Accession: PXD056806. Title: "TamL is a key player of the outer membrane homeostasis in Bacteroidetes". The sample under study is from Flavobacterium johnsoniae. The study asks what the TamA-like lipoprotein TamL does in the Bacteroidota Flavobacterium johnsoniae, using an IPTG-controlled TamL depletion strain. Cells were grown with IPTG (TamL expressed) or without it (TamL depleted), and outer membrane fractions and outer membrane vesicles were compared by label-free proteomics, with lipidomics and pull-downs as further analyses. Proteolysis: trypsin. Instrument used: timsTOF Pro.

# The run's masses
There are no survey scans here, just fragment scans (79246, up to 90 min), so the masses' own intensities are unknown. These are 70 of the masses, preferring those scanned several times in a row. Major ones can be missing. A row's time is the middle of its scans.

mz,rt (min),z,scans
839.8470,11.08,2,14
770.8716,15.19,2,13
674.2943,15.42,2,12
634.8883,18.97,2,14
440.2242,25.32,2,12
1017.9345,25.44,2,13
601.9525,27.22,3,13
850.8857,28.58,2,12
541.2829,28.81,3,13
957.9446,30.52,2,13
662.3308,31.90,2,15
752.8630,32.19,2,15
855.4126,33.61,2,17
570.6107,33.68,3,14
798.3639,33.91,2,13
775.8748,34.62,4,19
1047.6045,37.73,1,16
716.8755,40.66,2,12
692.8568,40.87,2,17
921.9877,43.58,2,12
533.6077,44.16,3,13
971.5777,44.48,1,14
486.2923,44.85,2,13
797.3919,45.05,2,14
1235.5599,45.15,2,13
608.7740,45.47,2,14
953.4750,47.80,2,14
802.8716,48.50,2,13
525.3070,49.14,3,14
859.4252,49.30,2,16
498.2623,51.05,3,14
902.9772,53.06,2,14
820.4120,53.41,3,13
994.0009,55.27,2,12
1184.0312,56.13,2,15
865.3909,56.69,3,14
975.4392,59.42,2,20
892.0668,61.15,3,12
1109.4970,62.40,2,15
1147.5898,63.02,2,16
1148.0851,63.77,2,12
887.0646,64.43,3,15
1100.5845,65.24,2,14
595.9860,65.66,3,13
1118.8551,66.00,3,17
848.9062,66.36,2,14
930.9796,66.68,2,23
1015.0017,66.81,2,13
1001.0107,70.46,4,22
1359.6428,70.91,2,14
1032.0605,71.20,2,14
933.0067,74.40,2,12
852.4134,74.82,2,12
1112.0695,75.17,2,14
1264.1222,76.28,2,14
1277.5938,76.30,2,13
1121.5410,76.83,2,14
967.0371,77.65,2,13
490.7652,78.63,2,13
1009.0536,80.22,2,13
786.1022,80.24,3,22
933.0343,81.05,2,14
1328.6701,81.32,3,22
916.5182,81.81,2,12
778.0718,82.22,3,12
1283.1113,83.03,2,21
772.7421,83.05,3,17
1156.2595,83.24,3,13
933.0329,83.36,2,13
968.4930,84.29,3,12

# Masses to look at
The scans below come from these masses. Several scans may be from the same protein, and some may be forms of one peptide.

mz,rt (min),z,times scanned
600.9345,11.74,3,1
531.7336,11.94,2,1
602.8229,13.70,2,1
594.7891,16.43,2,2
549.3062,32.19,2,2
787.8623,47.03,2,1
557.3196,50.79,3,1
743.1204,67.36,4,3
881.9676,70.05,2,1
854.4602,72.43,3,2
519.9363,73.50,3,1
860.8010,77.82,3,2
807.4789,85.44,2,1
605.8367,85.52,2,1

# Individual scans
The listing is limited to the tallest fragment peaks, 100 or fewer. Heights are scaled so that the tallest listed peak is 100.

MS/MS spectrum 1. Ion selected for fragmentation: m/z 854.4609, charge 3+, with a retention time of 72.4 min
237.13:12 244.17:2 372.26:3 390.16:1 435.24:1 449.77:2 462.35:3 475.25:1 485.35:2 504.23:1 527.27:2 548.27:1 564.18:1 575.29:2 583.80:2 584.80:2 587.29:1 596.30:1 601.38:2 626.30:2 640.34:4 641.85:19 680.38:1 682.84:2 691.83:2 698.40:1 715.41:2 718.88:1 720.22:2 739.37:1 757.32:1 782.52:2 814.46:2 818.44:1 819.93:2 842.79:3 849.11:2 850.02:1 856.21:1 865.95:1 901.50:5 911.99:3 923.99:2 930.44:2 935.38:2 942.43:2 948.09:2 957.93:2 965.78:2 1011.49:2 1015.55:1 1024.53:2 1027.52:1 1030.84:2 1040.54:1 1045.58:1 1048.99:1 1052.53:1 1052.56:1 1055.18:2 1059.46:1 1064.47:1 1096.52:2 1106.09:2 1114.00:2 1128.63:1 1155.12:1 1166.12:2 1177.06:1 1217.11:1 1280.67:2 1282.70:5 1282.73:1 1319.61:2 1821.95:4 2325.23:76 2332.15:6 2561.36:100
Marked peaks:
- b2, 237.13
- y2, 244.17
- y3, 372.26
- y4, 485.35
- b10-NH3^2, 575.29
- b10^2, 583.80
- b5, 626.30
- b11^2, 640.34
- y12^2, 641.85
- y13^2, 698.40
- y6, 715.41
- b6, 739.37
- y7, 814.46
- y15^2, 819.93
- b16-NH3^2, 865.95
- y8, 901.50
- y17^2, 911.99
- b17^2, 923.99
- y9, 1015.55
- b9, 1052.53
- y20-NH3^2, 1106.09
- y10, 1128.63
- y12, 1282.70
- y21, 2325.23
- precursor, 2561.36
Assignment: VHPEYILAENLPGINSVDDIKPK
Est. probability: 99%
From: Polyphosphate kinase-2-related domain-containing protein (Fjoh_5030, A5F9T8)

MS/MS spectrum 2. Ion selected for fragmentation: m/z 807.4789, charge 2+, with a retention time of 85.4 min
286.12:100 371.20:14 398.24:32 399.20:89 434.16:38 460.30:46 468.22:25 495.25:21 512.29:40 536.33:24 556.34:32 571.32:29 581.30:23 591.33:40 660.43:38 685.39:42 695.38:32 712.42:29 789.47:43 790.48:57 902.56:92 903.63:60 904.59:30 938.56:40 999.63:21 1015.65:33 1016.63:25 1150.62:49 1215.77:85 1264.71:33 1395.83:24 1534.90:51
Marked peaks:
- b3, 286.12
- internal NGII, 398.24
- b4, 399.20
- y4, 460.30
- b5-NH3, 495.25
- b5, 512.29
- b6-H2O, 581.30
- y6, 660.43
- b7-NH3, 695.38
- y7, 789.47
- y8, 902.56
- y9, 1015.65
- y11, 1215.77
Assignment: NNGIISLIESITVIK
Est. probability: 99%
From: ABC-type multidrug transport system, ATPase and permease component (SAMN05444388_105151, A0A1M5NWF7)

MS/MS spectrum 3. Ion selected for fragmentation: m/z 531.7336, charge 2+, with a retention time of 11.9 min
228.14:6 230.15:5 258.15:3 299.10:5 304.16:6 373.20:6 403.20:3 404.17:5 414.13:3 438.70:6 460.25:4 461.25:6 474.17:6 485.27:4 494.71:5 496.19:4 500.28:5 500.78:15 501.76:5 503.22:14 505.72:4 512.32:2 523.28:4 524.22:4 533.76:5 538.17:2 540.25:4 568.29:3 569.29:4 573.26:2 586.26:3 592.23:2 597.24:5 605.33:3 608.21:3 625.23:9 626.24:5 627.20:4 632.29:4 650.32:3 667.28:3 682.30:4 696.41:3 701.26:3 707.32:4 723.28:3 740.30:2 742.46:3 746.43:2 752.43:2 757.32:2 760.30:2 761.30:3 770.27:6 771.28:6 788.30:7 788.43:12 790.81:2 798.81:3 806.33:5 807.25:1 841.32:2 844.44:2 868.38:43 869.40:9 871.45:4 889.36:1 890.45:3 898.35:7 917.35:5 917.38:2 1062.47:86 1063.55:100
Marked peaks:
- y2-NH3, 258.15
- y7-NH3^2, 494.71
- b4, 496.19
- y7^2, 503.22
- a5, 597.24
- b5, 625.23
- y5, 682.30
- a6, 760.30
- b6-H2O, 770.27
- b6, 788.30
- y6, 868.38
- b7-H2O, 898.35
Assignment: GHWDEYQK
Est. probability: 99%
From: Polyphosphate kinase-2-related domain-containing protein (Fjoh_5030, A5F9T8)

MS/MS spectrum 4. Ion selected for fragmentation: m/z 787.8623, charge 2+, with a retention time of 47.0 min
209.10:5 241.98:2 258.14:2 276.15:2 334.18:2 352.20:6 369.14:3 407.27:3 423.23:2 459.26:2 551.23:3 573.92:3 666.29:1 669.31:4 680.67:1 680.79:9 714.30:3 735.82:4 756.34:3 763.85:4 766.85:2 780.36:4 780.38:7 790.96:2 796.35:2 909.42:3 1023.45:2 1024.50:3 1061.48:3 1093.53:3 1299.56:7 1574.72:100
Marked peaks:
- y2-H2O, 258.14
- y2, 276.15
- b3-H2O, 334.18
- b3, 352.20
- b4, 423.23
- y11^2, 680.79
- b7, 780.38
- y8, 1023.45
- b9, 1024.50
- b11, 1299.56
- precursor, 1574.72
Assignment: TLHAEDLMIC(+57.02)DEK
Est. probability: 99%
From: Phenylalanine--tRNA ligase beta subunit (pheT, A5FFM8)

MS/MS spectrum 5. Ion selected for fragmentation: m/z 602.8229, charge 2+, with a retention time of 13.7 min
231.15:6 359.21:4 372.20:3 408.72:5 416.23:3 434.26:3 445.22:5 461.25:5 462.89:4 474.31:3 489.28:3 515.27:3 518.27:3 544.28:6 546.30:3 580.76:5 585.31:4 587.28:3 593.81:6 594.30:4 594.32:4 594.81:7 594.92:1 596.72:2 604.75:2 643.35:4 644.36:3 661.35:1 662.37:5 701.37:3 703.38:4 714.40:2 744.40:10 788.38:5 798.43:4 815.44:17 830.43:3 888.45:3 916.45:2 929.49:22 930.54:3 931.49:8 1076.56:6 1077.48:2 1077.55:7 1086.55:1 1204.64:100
Marked peaks:
- y3, 359.21
- b3-H2O, 372.20
- b4, 461.25
- y5, 544.28
- precursor-H2O^2, 593.81
- precursor-NH3^2, 594.30
- y6, 643.35
- b7-H2O, 714.40
- y7, 744.40
- y8, 815.44
- b9-NH3, 916.45
- y9, 929.49
- y10, 1076.56
- precursor, 1204.64
Assignment: KFNATVANSPR
Est. probability: 99%
From: Phenylalanine--tRNA ligase beta subunit (pheT, A5FFM8)

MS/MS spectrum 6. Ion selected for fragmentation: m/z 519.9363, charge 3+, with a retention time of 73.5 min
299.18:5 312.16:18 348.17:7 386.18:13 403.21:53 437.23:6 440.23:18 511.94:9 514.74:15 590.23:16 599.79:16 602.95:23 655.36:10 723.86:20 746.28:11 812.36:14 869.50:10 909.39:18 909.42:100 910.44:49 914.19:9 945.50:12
Marked peaks:
- y4-NH3, 386.18
- y4, 403.21
- y9-H2O^2, 514.74
- y7, 812.36
- y8, 909.42
Assignment: LVWIHPFFDGNGR
Est. probability: 90%
From: Filamentation induced by cAMP protein Fic (Fjoh_4508, A5FBB3)

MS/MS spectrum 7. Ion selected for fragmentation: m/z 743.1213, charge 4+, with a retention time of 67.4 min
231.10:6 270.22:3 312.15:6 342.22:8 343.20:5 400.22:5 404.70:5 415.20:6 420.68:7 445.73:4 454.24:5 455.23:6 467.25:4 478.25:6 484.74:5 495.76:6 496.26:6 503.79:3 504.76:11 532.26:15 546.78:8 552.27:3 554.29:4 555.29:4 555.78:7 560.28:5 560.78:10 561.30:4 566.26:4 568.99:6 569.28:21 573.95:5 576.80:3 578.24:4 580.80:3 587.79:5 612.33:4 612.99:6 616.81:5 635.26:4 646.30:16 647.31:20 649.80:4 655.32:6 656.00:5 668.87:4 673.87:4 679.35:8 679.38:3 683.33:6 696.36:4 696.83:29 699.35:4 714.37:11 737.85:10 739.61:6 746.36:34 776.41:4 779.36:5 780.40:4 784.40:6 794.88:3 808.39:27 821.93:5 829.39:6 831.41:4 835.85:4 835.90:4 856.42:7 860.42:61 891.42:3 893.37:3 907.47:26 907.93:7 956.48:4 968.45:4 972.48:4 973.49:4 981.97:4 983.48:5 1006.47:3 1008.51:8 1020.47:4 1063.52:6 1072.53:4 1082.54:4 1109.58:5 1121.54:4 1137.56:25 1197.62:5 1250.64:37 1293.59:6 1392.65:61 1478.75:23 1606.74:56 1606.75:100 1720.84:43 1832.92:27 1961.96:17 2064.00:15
Marked peaks:
- internal TE, 231.10
- b8^2, 404.70
- y7^2, 415.20
- b9-NH3^2, 445.73
- b9^2, 454.24
- b10-H2O^2, 495.76
- b10-NH3^2, 496.26
- b10^2, 504.76
- y9^2, 532.26
- b11-H2O^2, 560.28
- b11-NH3^2, 560.78
- b6, 566.26
- b11^2, 569.28
- y15^3, 573.95
- internal PMPHN(+0.98), 578.24
- b12-H2O^2, 616.81
- internal PMPHN(+0.98)G, 635.26
- y11^2, 646.30
- b7, 679.35
- y12^2, 696.83
- y6, 714.37
- y13-NH3^2, 737.85
- y13^2, 746.36
- b15-H2O^2, 780.40
- y14-H2O^2, 794.88
- b8, 808.39
- y7, 829.39
- b16-NH3^2, 831.41
- y15^2, 860.42
- b9, 907.47
- y17-H2O^2, 972.48
- b10, 1008.51
- y9, 1063.52
- y19-H2O^2, 1072.53
- b11, 1137.56
- b12, 1250.64
- y12, 1392.65
- b14, 1478.75
- y14, 1606.75
- y16, 1832.92
- y17, 1961.96
Assignment: SIHNGGIEVTEIIDVTPMPHN(+0.98)GC(+57.02)RPPK
Est. probability: 99%
From: Small ribosomal subunit protein uS11 (rpsK, A5FN17)

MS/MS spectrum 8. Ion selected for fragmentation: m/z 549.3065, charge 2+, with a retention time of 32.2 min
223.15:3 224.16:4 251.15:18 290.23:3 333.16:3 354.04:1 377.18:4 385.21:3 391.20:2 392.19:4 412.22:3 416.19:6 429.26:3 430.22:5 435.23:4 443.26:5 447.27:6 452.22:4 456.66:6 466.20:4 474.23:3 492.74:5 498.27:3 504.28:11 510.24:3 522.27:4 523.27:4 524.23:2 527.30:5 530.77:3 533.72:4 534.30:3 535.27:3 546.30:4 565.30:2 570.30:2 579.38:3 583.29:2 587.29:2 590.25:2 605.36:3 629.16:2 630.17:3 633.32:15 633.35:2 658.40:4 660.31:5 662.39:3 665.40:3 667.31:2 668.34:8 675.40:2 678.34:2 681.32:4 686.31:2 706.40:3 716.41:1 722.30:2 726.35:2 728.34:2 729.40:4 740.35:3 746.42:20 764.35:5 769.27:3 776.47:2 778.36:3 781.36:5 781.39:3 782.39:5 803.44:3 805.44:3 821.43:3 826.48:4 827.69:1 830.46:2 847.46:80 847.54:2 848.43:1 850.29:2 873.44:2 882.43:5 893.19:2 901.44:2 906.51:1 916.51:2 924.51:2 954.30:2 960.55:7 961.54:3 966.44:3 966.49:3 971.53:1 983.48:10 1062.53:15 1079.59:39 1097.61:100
Marked peaks:
- a2, 223.15
- b2, 251.15
- y4-NH3, 416.19
- b4-H2O, 447.27
- b5-H2O, 534.30
- y5, 546.30
- y6, 633.32
- b6, 665.40
- y7-NH3, 729.40
- y7, 746.42
- y8, 847.46
- y9, 960.55
- precursor, 1097.61
Assignment: HLTLSISGNR
Est. probability: 99%
From: Phenylalanine--tRNA ligase beta subunit (pheT, A5FFM8)

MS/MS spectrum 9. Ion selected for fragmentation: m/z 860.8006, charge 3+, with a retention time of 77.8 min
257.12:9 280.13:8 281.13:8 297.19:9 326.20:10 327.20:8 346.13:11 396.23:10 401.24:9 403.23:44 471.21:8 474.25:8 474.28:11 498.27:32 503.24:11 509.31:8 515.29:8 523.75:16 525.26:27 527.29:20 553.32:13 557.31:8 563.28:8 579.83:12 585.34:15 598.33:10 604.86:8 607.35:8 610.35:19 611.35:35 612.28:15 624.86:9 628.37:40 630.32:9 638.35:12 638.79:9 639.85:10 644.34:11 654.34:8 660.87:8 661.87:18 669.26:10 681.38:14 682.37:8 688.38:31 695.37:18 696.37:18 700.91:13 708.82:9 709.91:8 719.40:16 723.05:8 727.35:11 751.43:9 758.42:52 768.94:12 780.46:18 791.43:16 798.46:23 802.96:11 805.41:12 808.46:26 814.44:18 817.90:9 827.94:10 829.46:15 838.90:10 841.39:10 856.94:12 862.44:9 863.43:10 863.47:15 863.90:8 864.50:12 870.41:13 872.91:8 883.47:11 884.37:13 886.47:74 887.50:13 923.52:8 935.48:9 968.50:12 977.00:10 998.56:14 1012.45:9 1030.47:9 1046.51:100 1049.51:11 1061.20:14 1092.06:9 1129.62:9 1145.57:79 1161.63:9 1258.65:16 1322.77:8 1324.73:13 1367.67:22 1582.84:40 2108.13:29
Marked peaks:
- internal VNI, 327.20
- internal APVQ, 396.23
- b4, 401.24
- y4, 403.23
- b5-NH3, 498.27
- b5, 515.29
- y11^2, 523.75
- b6-H2O, 610.35
- b6-NH3, 611.35
- b6, 628.37
- y8, 758.42
- b8-H2O, 780.46
- b8, 798.46
- y9, 829.46
- y10, 886.47
- y20-NH3^2, 968.50
- y20^2, 977.00
- b10, 998.56
- y11, 1046.51
- y12, 1145.57
- y13, 1258.65
- y16, 1582.84
Assignment: VTTVNIGLEAPVQIVC(+57.02)GAANVAAGQK
Est. probability: 90%
From: Phenylalanine--tRNA ligase beta subunit (pheT, A5FFM8)

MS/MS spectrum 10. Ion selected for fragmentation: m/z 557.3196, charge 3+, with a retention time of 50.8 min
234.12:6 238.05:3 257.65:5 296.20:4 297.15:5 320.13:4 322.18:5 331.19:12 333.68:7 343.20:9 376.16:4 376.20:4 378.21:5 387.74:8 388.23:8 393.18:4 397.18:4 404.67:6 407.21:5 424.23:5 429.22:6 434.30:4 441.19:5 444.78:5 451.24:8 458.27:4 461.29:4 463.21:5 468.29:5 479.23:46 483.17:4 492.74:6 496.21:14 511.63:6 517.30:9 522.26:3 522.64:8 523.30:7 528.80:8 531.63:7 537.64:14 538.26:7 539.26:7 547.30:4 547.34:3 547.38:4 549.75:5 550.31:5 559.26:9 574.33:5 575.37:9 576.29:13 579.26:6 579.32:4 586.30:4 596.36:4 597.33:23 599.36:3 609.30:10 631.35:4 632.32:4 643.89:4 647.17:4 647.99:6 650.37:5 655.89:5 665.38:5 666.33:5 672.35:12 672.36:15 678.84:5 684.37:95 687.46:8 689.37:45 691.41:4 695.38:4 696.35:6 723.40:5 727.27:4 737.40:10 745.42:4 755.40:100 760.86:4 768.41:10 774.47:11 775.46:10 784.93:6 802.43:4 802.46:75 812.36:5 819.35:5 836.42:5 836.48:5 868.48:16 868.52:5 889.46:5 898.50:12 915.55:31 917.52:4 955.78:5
Marked peaks:
- y6-H2O^2, 333.68
- y7^2, 378.21
- b8^2, 458.27
- y4, 468.29
- b4, 479.23
- b10-NH3^2, 528.80
- b5-NH3, 559.26
- b5, 576.29
- y5-H2O, 579.32
- y11^2, 596.36
- y5, 597.33
- y12-H2O^2, 655.89
- b6-NH3, 672.35
- y6, 684.37
- b6, 689.37
- y7-H2O, 737.40
- y7, 755.40
- b7, 802.46
- y8, 868.48
- b8-NH3, 898.50
- b8, 915.55
Assignment: NNLHPIILASEAHLK
Est. probability: 99%
From: Helix-turn-helix domain protein (Fjoh_3445, A5FEA4)

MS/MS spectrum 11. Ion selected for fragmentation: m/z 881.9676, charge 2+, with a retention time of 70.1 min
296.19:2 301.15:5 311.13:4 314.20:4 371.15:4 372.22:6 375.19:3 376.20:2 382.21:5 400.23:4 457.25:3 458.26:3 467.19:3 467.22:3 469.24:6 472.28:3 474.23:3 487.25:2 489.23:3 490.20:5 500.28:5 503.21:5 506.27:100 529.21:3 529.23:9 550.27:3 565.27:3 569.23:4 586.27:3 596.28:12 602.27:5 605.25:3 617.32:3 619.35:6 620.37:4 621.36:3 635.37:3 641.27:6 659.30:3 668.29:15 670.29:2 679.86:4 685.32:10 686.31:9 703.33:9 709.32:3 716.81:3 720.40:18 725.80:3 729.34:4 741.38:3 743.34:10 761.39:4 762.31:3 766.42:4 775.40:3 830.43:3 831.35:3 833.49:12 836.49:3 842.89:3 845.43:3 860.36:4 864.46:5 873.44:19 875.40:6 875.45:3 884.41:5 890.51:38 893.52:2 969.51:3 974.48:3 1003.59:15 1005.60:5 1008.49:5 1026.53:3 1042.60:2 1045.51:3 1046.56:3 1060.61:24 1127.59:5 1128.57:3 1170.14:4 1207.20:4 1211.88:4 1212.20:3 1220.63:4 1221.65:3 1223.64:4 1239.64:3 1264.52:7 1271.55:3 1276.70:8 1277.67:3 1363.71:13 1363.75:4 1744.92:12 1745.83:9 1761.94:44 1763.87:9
Marked peaks:
- b3, 301.15
- b4-H2O, 382.21
- b5-H2O, 469.24
- b5, 487.25
- y4, 506.27
- b6, 602.27
- y5, 619.35
- b7-H2O, 685.32
- b7-NH3, 686.31
- b7, 703.33
- y6, 720.40
- y15-H2O^2, 766.42
- y15^2, 775.40
- y7, 833.49
- a9, 845.43
- b9, 873.44
- y8, 890.51
- y9, 1003.59
- b11-NH3, 1026.53
- y10-H2O, 1042.60
- y10, 1060.61
- b13-H2O, 1239.64
- y12, 1276.70
- y13, 1363.71
Assignment: VNSVSDTGLGLTIPAYR
Est. probability: 99%
From: Phenylalanine--tRNA ligase beta subunit (pheT, A5FFM8)

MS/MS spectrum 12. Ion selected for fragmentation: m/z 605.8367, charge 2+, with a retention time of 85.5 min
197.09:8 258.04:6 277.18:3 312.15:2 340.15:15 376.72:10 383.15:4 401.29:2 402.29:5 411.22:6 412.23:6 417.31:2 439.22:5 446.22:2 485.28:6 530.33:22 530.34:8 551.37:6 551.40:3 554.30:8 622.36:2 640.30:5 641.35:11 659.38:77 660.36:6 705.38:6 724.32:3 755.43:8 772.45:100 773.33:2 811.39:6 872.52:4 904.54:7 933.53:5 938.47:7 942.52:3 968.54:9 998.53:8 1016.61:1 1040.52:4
Marked peaks:
- a3, 312.15
- b3, 340.15
- a4, 411.22
- b4, 439.22
- y4, 530.33
- y5-H2O, 641.35
- y5, 659.38
- y6-NH3, 755.43
- y6, 772.45
- y8, 968.54
Assignment: EID(-18.01)VIEEILR
Est. probability: 80%
Alternative assignments: E(-18.01)IDVIEEILR (5%)
The peaks do not settle the modification site.
From: Phenylalanine--tRNA ligase beta subunit (pheT, A5FFM8)

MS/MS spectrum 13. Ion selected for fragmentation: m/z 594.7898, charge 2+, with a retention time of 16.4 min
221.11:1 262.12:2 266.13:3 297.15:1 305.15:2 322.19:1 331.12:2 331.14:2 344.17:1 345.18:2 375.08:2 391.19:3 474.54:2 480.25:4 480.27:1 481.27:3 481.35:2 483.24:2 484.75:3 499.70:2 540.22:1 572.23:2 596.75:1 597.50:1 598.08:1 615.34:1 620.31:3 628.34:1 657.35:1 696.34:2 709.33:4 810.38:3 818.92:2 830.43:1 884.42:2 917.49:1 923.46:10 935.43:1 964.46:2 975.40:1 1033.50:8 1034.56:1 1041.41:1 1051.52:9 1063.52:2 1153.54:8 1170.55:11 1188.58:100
Marked peaks:
- b2, 266.13
- y2, 322.19
- y6, 696.34
- b6, 709.33
- y7, 810.38
- y8, 923.46
- y9-H2O, 1033.50
- y9, 1051.52
- precursor, 1188.58
Assignment: HQLNTDASFR
Est. probability: 99%
From: Phenylalanine--tRNA ligase beta subunit (pheT, A5FFM8)

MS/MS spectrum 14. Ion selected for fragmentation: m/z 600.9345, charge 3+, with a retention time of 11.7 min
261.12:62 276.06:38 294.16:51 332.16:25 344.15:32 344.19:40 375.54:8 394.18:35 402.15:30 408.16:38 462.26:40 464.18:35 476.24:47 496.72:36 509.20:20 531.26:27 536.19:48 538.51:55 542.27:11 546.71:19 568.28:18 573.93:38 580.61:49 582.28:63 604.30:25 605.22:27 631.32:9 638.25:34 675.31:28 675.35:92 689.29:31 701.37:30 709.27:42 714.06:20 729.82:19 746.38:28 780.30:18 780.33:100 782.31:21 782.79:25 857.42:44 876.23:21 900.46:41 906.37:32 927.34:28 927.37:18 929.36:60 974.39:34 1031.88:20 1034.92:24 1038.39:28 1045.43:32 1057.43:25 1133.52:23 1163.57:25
Marked peaks:
- b3, 344.19
- y3, 394.18
- y8^2, 464.18
- y4, 509.20
- internal PYAAQ, 531.26
- b11^2, 582.28
- b5, 604.30
- y5, 638.25
- b6, 675.35
- b7, 746.38
- y7, 780.33
- b8-NH3, 857.42
- y8, 927.34
- y9-NH3, 1038.39
- b11, 1163.57
Assignment: KNTPYAAQM(+15.99)AAEDC(+57.02)SK
Est. probability: 99%
From: Small ribosomal subunit protein uS11 (rpsK, A5FN17)

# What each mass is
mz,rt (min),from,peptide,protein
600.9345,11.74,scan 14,KNTPYAAQM(+15.99)AAEDC(+57.02)SK,rpsK
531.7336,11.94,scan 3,GHWDEYQK,Polyphosphate kinase-2-related domain-containing protein (A5F9T8)
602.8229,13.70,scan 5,KFNATVANSPR,pheT
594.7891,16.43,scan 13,HQLNTDASFR,pheT
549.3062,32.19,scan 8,HLTLSISGNR,pheT
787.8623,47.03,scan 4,TLHAEDLMIC(+57.02)DEK,pheT
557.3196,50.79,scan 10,NNLHPIILASEAHLK,Helix-turn-helix domain protein (A5FEA4)
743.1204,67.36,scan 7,SIHNGGIEVTEIIDVTPMPHN(+0.98)GC(+57.02)RPPK,rpsK
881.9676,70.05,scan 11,VNSVSDTGLGLTIPAYR,pheT
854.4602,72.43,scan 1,VHPEYILAENLPGINSVDDIKPK,Polyphosphate kinase-2-related domain-containing protein (A5F9T8)
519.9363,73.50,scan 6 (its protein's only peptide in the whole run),LVWIHPFFDGNGR,Filamentation induced by cAMP protein Fic (A5FBB3) (rests on one peptide)
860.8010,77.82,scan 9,VTTVNIGLEAPVQIVC(+57.02)GAANVAAGQK,pheT
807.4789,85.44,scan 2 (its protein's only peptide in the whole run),NNGIISLIESITVIK,"ABC-type multidrug transport system, ATPase and permease component (A0A1M5NWF7) (rests on one peptide)"
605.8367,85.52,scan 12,EID(-18.01)VIEEILR (site uncertain),pheT

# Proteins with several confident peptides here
- Scans 1 and 3: 2 peptides of Polyphosphate kinase-2-related domain-containing protein (Fjoh_5030, A5F9T8). These scans cover residues 134-156 and 217-224 of its 292 residues.
- Scans 4, 5, 8, 9, 11, 12 and 13: 7 peptides of Phenylalanine--tRNA ligase beta subunit (pheT, A5FFM8). These scans cover residues 67-92, 309-321, 363-372, 449-465, 471-480, 492-502 and 604-613 of its 806 residues.
- Scans 7 and 14: 2 peptides of Small ribosomal subunit protein uS11 (rpsK, A5FN17). These scans cover residues 55-70 and 97-123 of its 127 residues.